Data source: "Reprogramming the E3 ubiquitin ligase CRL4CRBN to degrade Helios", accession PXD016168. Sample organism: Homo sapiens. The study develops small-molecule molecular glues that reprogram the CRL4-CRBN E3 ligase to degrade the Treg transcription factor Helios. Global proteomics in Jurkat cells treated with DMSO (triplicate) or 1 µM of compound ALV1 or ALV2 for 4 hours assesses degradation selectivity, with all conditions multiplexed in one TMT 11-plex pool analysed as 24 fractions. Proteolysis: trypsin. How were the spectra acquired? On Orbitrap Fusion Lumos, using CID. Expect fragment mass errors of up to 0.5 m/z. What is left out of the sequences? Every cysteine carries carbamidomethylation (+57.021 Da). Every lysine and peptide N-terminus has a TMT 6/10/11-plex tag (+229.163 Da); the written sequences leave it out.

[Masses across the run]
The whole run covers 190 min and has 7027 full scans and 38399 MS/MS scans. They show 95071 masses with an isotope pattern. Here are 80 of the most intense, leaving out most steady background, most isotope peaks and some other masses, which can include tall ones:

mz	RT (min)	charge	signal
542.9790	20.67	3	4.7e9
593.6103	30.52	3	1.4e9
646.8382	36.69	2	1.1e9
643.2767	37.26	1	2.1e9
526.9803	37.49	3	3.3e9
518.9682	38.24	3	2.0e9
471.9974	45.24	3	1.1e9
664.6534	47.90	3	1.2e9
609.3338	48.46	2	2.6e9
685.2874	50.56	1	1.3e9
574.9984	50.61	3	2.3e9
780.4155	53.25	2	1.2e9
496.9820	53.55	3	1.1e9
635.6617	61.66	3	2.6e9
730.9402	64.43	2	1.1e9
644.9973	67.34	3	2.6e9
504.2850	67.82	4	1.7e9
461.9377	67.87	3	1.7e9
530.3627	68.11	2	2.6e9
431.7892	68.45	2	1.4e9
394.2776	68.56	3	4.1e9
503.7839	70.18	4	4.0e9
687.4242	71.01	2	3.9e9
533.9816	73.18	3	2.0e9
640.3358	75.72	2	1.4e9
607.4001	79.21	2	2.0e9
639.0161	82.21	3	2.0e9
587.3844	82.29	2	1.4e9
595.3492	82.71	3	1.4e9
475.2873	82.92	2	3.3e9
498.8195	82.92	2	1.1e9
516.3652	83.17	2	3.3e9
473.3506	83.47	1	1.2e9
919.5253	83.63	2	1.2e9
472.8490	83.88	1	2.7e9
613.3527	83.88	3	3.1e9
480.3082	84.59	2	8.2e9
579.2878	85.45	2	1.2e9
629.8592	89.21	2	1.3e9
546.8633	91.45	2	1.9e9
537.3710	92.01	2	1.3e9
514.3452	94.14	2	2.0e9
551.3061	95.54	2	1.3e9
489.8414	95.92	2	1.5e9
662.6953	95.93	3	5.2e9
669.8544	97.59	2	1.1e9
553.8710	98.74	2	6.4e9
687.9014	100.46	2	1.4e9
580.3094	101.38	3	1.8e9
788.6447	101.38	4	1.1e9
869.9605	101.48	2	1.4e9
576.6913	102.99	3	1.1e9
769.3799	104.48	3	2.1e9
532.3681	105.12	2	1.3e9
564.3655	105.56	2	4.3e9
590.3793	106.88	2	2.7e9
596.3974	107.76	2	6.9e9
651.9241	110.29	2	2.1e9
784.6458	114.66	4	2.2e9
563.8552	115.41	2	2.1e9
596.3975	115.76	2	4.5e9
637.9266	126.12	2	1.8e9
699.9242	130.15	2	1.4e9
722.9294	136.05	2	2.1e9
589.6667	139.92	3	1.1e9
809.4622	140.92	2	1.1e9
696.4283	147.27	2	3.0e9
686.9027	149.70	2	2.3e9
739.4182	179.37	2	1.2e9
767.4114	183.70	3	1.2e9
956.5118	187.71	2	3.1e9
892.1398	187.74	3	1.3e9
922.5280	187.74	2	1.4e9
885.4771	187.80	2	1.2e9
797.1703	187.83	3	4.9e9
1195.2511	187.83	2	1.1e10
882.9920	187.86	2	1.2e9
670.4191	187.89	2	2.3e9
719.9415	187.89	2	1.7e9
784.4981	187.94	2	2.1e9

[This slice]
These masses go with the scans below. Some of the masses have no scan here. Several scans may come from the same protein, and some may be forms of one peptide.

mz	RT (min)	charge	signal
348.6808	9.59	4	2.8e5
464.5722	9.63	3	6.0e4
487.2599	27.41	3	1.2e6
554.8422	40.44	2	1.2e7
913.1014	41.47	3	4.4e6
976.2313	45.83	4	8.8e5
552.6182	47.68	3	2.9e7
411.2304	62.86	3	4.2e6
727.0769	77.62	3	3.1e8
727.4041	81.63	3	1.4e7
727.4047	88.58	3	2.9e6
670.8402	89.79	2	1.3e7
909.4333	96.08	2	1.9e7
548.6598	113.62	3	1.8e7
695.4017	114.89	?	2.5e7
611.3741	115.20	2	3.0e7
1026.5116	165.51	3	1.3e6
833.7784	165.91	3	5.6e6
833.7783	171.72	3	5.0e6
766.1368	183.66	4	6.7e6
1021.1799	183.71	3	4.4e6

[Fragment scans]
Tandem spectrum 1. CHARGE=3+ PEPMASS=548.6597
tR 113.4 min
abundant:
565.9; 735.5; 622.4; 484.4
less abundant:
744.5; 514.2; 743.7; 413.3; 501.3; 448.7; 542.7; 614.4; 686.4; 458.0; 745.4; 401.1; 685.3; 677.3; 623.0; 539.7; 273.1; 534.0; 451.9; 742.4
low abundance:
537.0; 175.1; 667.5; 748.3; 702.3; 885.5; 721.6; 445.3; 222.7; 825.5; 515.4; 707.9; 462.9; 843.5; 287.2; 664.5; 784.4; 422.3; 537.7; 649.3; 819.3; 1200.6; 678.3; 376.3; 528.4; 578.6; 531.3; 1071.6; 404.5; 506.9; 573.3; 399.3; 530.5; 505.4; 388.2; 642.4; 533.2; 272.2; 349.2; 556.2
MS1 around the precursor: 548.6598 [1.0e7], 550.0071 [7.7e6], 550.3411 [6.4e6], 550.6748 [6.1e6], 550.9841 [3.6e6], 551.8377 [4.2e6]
Labelled peaks:
175.1,y1
222.7,y3^2
573.3,y4
287.2,y4^2
702.3,y5
401.1,y6^2
451.9,y7^2
664.5,y11^2
388.2,b2
501.3,b3
614.4,b4
742.4,b5
843.5,b6
422.3,b6^2
1071.6,b8
1200.6,b9
735.5,b11^2
685.3,y5-NH3
825.5,b6-H2O
413.3,b6-H2O^2
542.7,parent-H2O^3
Matches:
1) SALLQTVEELRR - 99%

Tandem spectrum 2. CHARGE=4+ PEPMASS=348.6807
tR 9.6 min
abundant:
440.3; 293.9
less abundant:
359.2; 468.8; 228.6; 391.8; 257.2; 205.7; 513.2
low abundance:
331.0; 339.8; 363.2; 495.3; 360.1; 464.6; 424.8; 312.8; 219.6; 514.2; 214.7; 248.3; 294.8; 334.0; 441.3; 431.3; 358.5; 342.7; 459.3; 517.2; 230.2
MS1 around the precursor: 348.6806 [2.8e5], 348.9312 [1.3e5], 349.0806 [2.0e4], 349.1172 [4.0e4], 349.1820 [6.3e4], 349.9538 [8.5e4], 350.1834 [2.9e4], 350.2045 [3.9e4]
Labelled peaks:
363.2,y5^2
391.8,y6^2
440.3,y7^2
293.9,y7^3
468.8,y8^2
359.2,b1
228.6,b2^2
513.2,b3
257.2,b3^2
495.3,b3-H2O
360.1,b1 M+1
514.2,b3 M+1
Matches:
1) EPGPGHEHFR - 99%

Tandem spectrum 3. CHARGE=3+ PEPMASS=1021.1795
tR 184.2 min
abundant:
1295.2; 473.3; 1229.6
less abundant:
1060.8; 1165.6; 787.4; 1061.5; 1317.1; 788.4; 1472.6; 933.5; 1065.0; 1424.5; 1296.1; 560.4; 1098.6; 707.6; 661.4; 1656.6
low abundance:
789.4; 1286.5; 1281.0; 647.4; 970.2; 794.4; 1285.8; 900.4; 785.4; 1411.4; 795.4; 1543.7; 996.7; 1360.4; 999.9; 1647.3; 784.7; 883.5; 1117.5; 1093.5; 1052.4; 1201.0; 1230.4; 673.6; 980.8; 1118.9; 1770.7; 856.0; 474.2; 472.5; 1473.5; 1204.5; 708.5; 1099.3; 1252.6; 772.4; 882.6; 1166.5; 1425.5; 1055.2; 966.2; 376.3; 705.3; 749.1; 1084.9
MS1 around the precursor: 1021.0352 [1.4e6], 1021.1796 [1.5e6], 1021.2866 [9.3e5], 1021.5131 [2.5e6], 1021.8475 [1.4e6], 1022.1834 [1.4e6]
Labelled peaks:
376.3,y1
473.3,y2
661.4,y4
933.5,y7
705.3,b4
1052.4,b7
1165.6,b8
1252.6,b9
1472.6,b11
1543.7,b12
1065.0,b17^2
1093.5,b18^2
1201.0,b20^2
1229.6,b21^2
1295.2,b22^2
474.2,y2 M+1
1166.5,b8 M+1
1473.5,b11 M+1
Matches:
1) SQMESM(ox)LISGYALNCVVGSQGMPK - 85%
2) SQM(ox)ESMLISGYALNCVVGSQGMPK - 15%

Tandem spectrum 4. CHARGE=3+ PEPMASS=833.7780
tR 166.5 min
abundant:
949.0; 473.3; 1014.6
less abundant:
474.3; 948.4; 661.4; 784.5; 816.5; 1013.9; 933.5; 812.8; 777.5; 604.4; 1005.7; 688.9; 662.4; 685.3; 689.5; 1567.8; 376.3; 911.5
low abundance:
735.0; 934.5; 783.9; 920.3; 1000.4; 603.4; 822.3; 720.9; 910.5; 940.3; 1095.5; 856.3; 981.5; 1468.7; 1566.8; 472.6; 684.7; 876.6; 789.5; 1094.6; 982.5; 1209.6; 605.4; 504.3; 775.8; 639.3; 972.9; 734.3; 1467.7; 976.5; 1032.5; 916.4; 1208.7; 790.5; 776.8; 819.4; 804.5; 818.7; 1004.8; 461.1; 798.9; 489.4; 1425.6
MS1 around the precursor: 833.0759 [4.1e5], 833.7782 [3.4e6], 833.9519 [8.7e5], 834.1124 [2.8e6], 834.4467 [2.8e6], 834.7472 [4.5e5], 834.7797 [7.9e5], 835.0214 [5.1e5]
Compared with scan 3, the neutral mass is about 562.20 Da lighter. Recurring here: that scan's y1, y2, y4 and y7. Moved by the same mass, divided by the ion's charge: that scan's b8 to 603.4 (b3 here), b11 to 910.5 (b6 here), b12 to 981.5 (b7 here), b17^2 to 783.9 (b12^2 here), b18^2 to 812.8 (b13^2 here).
Labelled peaks:
376.3,y1
473.3,y2
604.4,y3
661.4,y4
789.5,y5
876.6,y6
933.5,y7
1032.5,y8
1005.7,y17^2
603.4,b3
910.5,b6
981.5,b7
1094.6,b8
1208.7,b9
685.3,b10^2
1467.7,b11
734.3,b11^2
1566.8,b12
783.9,b12^2
812.8,b13^2
948.4,b16^2
1013.9,b17^2
916.4,y7-NH3
474.3,y2 M+1
605.4,y3 M+1
662.4,y4 M+1
790.5,y5 M+1
934.5,y7 M+1
982.5,b7 M+1
Matches:
1) M(ox)LISGYALNCVVGSQGMPK - 99%

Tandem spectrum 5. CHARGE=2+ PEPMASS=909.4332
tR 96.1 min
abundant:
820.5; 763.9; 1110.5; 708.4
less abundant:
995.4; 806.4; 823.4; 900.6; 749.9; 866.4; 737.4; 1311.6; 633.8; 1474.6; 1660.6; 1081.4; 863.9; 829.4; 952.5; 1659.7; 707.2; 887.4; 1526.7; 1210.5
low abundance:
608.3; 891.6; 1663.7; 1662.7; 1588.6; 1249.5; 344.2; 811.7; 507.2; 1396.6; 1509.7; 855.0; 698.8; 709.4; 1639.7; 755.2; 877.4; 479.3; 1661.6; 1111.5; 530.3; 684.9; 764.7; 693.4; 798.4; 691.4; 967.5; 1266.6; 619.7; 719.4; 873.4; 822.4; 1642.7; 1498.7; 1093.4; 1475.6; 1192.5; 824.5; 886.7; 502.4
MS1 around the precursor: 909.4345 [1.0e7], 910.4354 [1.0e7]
Labelled peaks:
708.4,y5
823.4,y6
952.5,y7
1081.4,y8
1210.5,y9
1311.6,y10
1474.6,y11
344.2,b1
507.2,b2
608.3,b3
737.4,b4
866.4,b5
995.4,b6
1110.5,b7
1266.6,b8
633.8,b8^2
707.2,b9^2
1526.7,b10
763.9,b10^2
1639.7,b11
820.5,b11^2
691.4,y5-NH3
806.4,y6-NH3
1192.5,y9-H2O
719.4,b4-H2O
1093.4,b7-NH3
1249.5,b8-NH3
1396.6,b9-NH3
1509.7,b10-NH3
479.3,a2
967.5,a6
1498.7,a10
900.6,parent-H2O^2
824.5,y6 M+1
1111.5,b7 M+1
1475.6,y11 M+1
Matches:
1) NYTEEEDRFLIC - 99%

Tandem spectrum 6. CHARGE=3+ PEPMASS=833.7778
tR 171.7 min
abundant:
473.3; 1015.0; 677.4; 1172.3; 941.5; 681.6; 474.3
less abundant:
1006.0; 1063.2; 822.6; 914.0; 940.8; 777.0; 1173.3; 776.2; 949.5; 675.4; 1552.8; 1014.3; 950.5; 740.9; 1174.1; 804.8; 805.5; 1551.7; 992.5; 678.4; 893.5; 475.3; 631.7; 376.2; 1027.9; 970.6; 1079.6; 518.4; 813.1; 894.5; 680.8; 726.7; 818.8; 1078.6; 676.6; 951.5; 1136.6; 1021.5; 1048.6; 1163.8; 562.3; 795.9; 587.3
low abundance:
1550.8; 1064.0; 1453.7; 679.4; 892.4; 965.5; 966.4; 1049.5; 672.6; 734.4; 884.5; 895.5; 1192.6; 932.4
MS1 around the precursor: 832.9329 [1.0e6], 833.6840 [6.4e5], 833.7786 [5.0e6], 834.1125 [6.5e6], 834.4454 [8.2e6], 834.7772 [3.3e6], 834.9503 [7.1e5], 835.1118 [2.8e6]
The same precursor as scan 4, but 5 min later. A modification may sit on another residue here, which would move the fragments between the two sites. Recurring here: that scan's b17^2, y1 and y2.
Labelled peaks:
376.2,y1
473.3,y2
677.4,y4
805.5,y5
892.4,y6
949.5,y7
1048.6,y8
587.3,b3
965.5,b7
1078.6,b8
1192.6,b9
726.7,b11^2
1550.8,b12
776.2,b12^2
804.8,b13^2
940.8,b16^2
1014.3,b17^2
932.4,y7-NH3
678.4,y4 M+1
1049.5,y8 M+1
Matches:
1) MLISGYALNCVVGSQGM(ox)PK - 99%

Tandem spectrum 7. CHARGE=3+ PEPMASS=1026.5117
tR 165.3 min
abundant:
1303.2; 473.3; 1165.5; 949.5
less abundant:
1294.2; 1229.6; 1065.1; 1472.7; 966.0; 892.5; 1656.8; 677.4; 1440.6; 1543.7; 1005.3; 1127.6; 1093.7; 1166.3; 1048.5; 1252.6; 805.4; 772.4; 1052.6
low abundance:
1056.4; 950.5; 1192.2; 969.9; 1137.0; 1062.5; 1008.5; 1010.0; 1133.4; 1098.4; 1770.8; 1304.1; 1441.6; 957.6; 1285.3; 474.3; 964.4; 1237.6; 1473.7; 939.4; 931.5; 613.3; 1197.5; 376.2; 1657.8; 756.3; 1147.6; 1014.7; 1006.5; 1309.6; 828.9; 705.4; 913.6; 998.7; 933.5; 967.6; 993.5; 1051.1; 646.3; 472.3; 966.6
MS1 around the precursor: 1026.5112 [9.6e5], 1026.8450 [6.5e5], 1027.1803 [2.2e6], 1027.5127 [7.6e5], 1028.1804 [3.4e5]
Against scan 3, the neutral mass is about 16.00 Da heavier. The peaks in common include that scan's b9, b11, b12, b17^2, b18^2, b21^2, y1 and y2. Moved by the same mass, divided by the ion's charge: that scan's b22^2 to 1303.2, y4 to 677.4, y7 to 949.5.
Labelled peaks:
376.2,y1
473.3,y2
677.4,y4
805.4,y5
892.5,y6
949.5,y7
1048.5,y8
1147.6,y9
913.6,y15^2
705.4,b4
939.4,b6
1052.6,b7
1165.5,b8
1252.6,b9
1309.6,b10
1472.7,b11
1543.7,b12
772.4,b12^2
1656.8,b13
828.9,b13^2
1770.8,b14
966.0,b15^2
1065.1,b17^2
1093.7,b18^2
1137.0,b19^2
1229.6,b21^2
1303.2,b22^2
931.5,y7-H2O
1006.5,b16-H2O^2
1192.2,b20-H2O^2
1294.2,b22-H2O^2
474.3,y2 M+1
950.5,y7 M+1
1473.7,b11 M+1
1657.8,b13 M+1
Matches:
1) SQMESM(ox)LISGYALNCVVGSQGM(ox)PK - 75%
2) SQM(ox)ESMLISGYALNCVVGSQGM(ox)PK - 25%

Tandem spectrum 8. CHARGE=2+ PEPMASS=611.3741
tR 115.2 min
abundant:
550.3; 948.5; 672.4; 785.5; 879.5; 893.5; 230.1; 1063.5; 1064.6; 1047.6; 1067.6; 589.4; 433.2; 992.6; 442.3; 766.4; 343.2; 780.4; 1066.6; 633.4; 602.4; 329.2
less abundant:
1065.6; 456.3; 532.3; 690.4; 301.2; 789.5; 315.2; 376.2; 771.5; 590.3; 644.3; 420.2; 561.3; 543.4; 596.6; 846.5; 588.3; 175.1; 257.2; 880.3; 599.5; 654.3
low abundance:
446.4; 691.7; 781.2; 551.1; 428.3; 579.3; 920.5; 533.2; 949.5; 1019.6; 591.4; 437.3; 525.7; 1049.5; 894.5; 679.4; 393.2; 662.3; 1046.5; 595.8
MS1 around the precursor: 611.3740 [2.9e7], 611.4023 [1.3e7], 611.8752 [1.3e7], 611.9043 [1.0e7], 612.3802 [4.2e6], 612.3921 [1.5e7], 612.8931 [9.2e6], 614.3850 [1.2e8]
Labelled peaks:
175.1,y1
437.3,y3
550.3,y4
679.4,y5
766.4,y6
879.5,y7
343.2,b1
456.3,b2
543.4,b3
672.4,b4
785.5,b5
948.5,b6
1047.6,b7
257.2,y2-NH3
420.2,y3-NH3
532.3,y4-H2O
662.3,y5-NH3
654.3,b4-H2O
315.2,a1
428.3,a2
920.5,a6
1019.6,a7
602.4,parent-H2O^2
533.2,y4-H2O M+1
551.1,y4 M+1
949.5,b6 M+1
Matches:
1) LISELYVR - 99%

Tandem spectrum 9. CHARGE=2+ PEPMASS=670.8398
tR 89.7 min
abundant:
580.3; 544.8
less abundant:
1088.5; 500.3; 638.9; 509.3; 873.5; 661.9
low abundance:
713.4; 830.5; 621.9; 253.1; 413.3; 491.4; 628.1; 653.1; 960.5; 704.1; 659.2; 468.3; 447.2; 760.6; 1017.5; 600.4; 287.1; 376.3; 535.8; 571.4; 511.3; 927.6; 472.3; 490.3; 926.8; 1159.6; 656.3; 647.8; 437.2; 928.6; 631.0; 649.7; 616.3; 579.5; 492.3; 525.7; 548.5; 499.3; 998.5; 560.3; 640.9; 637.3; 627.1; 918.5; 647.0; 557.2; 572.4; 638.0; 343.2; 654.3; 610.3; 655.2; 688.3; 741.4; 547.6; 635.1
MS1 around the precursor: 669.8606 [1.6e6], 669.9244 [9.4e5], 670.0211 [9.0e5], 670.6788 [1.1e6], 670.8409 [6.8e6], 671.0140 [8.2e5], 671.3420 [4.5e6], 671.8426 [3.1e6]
Labelled peaks:
253.1,y2
468.3,y5
628.1,y6
472.3,b2
600.4,b3
713.4,b4
873.5,b5
960.5,b6
1017.5,b7
1088.5,b8
661.9,parent-H2O^2
Matches:
1) IEQLCSGAAY - 99%

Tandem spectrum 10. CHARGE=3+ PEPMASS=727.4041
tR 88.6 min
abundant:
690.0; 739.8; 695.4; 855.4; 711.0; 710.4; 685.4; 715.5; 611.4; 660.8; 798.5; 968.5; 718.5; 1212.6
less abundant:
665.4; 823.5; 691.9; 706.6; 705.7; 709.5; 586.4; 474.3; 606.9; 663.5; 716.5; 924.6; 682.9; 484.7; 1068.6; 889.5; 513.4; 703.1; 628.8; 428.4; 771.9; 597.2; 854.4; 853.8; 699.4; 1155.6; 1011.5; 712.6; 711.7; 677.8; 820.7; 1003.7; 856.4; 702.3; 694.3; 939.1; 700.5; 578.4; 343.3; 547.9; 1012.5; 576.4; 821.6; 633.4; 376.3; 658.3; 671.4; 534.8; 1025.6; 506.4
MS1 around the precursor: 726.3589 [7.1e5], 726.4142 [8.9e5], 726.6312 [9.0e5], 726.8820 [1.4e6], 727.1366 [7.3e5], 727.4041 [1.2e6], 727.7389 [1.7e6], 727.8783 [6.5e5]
Labelled peaks:
474.3,y4
611.4,y5
710.4,y6
823.5,y7
924.6,y8
1011.5,y9
506.4,y9^2
1068.6,y10
534.8,y10^2
1155.6,y11
578.4,y11^2
1212.6,y12
606.9,y12^2
663.5,y13^2
691.9,y14^2
586.4,b3
685.4,b4
798.5,b5
855.4,b6
968.5,b7
1025.6,b8
628.8,b11^2
889.5,b16^2
939.1,b17^2
1003.7,b18^2
547.9,b9-H2O^2
576.4,b10-H2O^2
856.4,b6 M+1
1012.5,y9 M+1
Matches:
1) NNQVLGIGSGSTIVHAVQ(deam)R - 98%

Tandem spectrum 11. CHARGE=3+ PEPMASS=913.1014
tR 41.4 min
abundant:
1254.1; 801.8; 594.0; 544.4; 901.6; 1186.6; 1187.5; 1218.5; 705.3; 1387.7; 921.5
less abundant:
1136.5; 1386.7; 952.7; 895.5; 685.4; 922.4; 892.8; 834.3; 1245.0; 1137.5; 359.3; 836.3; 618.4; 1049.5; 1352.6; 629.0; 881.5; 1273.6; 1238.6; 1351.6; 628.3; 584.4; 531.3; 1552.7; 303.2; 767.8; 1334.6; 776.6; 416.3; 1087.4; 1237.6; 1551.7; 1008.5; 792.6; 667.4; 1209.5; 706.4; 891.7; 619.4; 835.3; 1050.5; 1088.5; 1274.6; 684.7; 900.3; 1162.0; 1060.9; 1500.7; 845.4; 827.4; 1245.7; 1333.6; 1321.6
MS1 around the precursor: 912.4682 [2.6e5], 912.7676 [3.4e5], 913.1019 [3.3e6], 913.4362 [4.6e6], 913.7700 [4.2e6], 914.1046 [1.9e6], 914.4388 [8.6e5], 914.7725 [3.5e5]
Labelled peaks:
303.2,y3
416.3,y4
531.3,y5
618.4,y6
705.3,y7
834.3,y8
921.5,y9
1049.5,y10
1136.5,y11
1237.6,y12
1351.6,y13
1551.7,y15
776.6,y15^2
359.3,b1
584.4,b3
685.4,b4
845.4,b5
1087.4,b7
544.4,b7^2
1186.6,b8
1386.7,b10
1500.7,b11
801.8,b12^2
952.7,b15^2
1162.0,b19^2
1218.5,b20^2
1333.6,y13-H2O
1334.6,y13-NH3
827.4,b5-H2O
792.6,b12-H2O^2
1245.7,a9
667.4,b4-H2O or y13-H2O^2
706.4,y7 M+1
835.3,y8 M+1
922.4,y9 M+1
1050.5,y10 M+1
1088.5,b7 M+1
1137.5,y11 M+1
1552.7,y15 M+1
Matches:
1) EPQTCNQVSLNTSQSESSDLAGR - 99%

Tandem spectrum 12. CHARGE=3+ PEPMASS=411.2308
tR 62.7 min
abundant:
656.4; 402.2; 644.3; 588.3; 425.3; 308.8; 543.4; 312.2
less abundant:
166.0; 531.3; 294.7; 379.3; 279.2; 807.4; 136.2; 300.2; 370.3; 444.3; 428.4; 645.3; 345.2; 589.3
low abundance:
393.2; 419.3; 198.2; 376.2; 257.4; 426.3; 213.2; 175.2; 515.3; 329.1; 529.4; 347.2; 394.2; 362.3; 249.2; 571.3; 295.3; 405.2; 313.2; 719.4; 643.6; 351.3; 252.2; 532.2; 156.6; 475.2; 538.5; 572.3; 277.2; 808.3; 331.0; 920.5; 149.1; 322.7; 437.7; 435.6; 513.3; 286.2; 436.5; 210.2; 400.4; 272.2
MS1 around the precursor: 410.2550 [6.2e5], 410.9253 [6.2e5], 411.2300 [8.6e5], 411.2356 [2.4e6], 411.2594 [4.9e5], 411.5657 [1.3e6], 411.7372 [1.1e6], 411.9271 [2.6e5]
Labelled peaks:
175.2,y1
312.2,y2
156.6,y2^2
425.3,y3
588.3,y4
294.7,y4^2
351.3,y5^2
444.3,y6^2
345.2,b1
531.3,b2
644.3,b3
807.4,b4
920.5,b5
529.4,b6^2
571.3,y4-NH3
513.3,b2-H2O
136.2,imm Y
426.3,y3 M+1
532.2,b2 M+1
589.3,y4 M+1
645.3,b3 M+1
808.3,b4 M+1
Matches:
1) DWLYLHR - 99%

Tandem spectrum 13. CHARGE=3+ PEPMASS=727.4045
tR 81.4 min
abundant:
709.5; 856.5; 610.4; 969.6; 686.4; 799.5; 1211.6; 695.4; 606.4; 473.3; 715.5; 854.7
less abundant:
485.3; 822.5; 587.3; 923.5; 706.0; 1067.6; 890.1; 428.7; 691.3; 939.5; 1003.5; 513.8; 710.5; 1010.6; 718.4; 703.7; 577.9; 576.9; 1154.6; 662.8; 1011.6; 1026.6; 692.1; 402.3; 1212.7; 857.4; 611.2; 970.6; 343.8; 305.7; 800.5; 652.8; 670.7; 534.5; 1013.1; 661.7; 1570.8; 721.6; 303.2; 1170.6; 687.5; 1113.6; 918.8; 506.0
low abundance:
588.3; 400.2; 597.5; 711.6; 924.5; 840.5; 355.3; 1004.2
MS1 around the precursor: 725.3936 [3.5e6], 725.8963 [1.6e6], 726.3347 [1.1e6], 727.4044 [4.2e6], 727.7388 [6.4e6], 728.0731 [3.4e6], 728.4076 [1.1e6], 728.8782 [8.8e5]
Labelled peaks:
303.2,y2
402.3,y3
473.3,y4
610.4,y5
305.7,y5^2
709.5,y6
355.3,y6^2
822.5,y7
923.5,y8
1010.6,y9
506.0,y9^2
1067.6,y10
534.5,y10^2
1154.6,y11
577.9,y11^2
1211.6,y12
606.4,y12^2
662.8,y13^2
918.8,y18^2
587.3,b3
686.4,b4
343.8,b4^2
799.5,b5
400.2,b5^2
856.5,b6
428.7,b6^2
969.6,b7
485.3,b7^2
1026.6,b8
513.8,b8^2
1113.6,b9
1170.6,b10
1570.8,b14
854.7,b15^2
890.1,b16^2
939.5,b17^2
1003.5,b18^2
597.5,y12-H2O^2
576.9,b10-H2O^2
691.3,y14^2 or y6-H2O
721.6,parent-H2O^3
588.3,b3 M+1
611.2,y5 M+1
687.5,b4 M+1
710.5,y6 M+1
800.5,b5 M+1
857.4,b6 M+1
924.5,y8 M+1
970.6,b7 M+1
1011.6,y9 M+1
1212.7,y12 M+1
Matches:
1) N(deam)NQVLGIGSGSTIVHAVQR - 45%
2) NN(deam)QVLGIGSGSTIVHAVQR - 40%
3) NNQ(deam)VLGIGSGSTIVHAVQR - 15%

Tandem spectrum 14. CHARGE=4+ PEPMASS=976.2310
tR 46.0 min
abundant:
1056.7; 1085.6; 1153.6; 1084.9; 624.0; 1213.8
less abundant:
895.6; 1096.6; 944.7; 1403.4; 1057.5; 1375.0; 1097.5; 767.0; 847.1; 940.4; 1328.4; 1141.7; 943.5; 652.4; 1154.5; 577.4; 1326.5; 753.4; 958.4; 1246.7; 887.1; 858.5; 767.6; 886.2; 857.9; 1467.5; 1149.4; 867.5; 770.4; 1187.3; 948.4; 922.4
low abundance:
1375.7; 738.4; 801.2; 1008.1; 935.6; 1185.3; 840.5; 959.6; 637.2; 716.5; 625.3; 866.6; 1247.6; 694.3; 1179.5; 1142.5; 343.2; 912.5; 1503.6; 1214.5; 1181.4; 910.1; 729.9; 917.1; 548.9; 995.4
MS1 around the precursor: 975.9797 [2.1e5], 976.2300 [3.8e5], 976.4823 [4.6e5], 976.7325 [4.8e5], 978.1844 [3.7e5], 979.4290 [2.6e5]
Labelled peaks:
343.2,y3
770.4,y7
995.4,y9
1149.4,y11
1246.7,y12
624.0,y12^2
652.4,y13^2
716.5,y14^2
847.1,y17^2
1008.1,y20^2
1056.7,y21^2
1084.9,y22^2
1141.7,y23^2
1185.3,y24^2
1213.8,y25^2
1326.5,y27^2
1375.0,y28^2
1403.4,y29^2
1467.5,y30^2
625.3,b5
753.4,b6
840.5,b7
1096.6,b9
1153.6,b10
577.4,b10^2
767.0,b14^2
895.6,b17^2
1328.4,b26^2
940.4,a8
1097.5,b9 M+1
1154.5,b10 M+1
1247.6,y12 M+1
Matches:
1) GPPGSQSQQGPPQGSLGPPPQGGM(ox)QGPPGPQGQQNPAR as its M+1 isotope - 90%

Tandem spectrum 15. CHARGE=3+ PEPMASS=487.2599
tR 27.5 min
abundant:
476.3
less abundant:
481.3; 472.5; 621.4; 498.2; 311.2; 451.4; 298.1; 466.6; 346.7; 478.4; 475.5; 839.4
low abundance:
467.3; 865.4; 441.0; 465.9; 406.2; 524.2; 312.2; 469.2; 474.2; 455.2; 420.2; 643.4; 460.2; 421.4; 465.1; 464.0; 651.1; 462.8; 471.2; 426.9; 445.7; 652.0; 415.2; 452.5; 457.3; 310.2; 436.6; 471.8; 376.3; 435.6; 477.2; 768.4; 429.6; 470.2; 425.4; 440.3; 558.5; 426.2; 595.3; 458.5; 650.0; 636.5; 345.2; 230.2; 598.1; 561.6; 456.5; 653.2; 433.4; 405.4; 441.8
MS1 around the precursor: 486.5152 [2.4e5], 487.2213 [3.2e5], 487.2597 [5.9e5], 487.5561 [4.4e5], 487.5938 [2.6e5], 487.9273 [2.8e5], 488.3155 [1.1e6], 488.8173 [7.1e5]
Labelled peaks:
524.2,y4
621.4,y5
311.2,y5^2
865.4,y7
498.2,b4
298.1,b5^2
346.7,b6^2
839.4,b7
420.2,b7^2
643.4,b11^2
Matches:
1) GGPGPPFPPDHR - 99%

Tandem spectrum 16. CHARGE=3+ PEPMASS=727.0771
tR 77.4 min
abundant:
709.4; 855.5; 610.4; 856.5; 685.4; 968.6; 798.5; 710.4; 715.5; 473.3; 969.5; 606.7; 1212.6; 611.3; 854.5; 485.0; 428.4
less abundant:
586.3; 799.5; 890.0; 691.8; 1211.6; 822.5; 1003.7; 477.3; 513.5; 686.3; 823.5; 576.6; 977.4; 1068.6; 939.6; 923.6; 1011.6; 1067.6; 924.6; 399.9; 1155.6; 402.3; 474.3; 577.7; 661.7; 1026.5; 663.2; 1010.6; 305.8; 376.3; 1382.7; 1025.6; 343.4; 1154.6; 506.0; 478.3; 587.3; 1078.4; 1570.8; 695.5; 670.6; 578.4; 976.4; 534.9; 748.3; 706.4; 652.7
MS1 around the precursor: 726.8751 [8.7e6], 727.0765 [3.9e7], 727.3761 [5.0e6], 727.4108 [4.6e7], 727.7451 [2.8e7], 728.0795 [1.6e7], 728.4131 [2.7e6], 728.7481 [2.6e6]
Compared with scan 10, this peptide measures about 0.98 Da lighter. The peaks in common include scan 10's b5, b6, b7, b8, y9^2, y12^2, y13^2 and y14^2.
Labelled peaks:
402.3,y3
473.3,y4
610.4,y5
305.8,y5^2
709.4,y6
822.5,y7
923.6,y8
1010.6,y9
506.0,y9^2
1067.6,y10
1154.6,y11
1211.6,y12
606.7,y12^2
663.2,y13^2
691.8,y14^2
748.3,y15^2
586.3,b3
685.4,b4
798.5,b5
399.9,b5^2
855.5,b6
428.4,b6^2
968.6,b7
1025.6,b8
576.6,b10-H2O^2
474.3,y4 M+1
587.3,b3 M+1
611.3,y5 M+1
686.3,b4 M+1
710.4,y6 M+1
799.5,b5 M+1
856.5,b6 M+1
Matches:
1) NNQVLGIGSGSTIVHAVQR - 99%

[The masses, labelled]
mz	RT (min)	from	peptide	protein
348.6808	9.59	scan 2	EPGPGHEHFR	WDR33
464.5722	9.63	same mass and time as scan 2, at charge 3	EPGPGHEHFR	WDR33
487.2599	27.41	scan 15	GGPGPPFPPDHR	WDR33
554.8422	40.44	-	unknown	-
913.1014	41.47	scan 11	EPQTCNQVSLNTSQSESSDLAGR	BLTP3B
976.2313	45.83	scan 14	GPPGSQSQQGPPQGSLGPPPQGGM(ox)QGPPGPQGQQNPAR as its M+1 isotope	WDR33
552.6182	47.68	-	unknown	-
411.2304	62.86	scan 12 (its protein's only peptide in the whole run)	DWLYLHR	TGIF2 (rests on one peptide)
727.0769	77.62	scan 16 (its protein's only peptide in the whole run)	NNQVLGIGSGSTIVHAVQR	RPIA (rests on one peptide)
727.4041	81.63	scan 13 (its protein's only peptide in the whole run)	N(deam)NQVLGIGSGSTIVHAVQR (site uncertain)	RPIA (rests on one peptide)
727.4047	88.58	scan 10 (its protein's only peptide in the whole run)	NNQVLGIGSGSTIVHAVQ(deam)R	RPIA (rests on one peptide)
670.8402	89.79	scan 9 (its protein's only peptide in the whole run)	IEQLCSGAAY	MAPRE1 (or a close relative) (rests on one peptide)
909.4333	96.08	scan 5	NYTEEEDRFLIC	SMARCA5 (or a close relative)
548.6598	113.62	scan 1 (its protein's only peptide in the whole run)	SALLQTVEELRR	TBC1D1 (rests on one peptide)
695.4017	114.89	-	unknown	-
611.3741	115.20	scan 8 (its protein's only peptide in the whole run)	LISELYVR	COX18 (rests on one peptide)
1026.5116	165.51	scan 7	SQMESM(ox)LISGYALNCVVGSQGM(ox)PK (site uncertain)	TCP1
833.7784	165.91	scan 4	M(ox)LISGYALNCVVGSQGMPK	TCP1
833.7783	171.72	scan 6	MLISGYALNCVVGSQGM(ox)PK	TCP1
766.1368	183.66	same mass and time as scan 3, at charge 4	SQMESM(ox)LISGYALNCVVGSQGMPK (site uncertain)	TCP1
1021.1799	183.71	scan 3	SQMESM(ox)LISGYALNCVVGSQGMPK (site uncertain)	TCP1

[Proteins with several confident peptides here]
- Scans 2, 14 and 15: 3 peptides of pre-mRNA 3' end processing protein WDR33 (WDR33, Q9C0J8). These scans cover residues 854-891, 1048-1059 and 1187-1196 of its 1336 residues.
- Scans 3, 4, 6 and 7: 2 peptides of T-complex protein 1 subunit alpha (TCP1, P17987). These scans cover residues 204-227 of its 556 residues.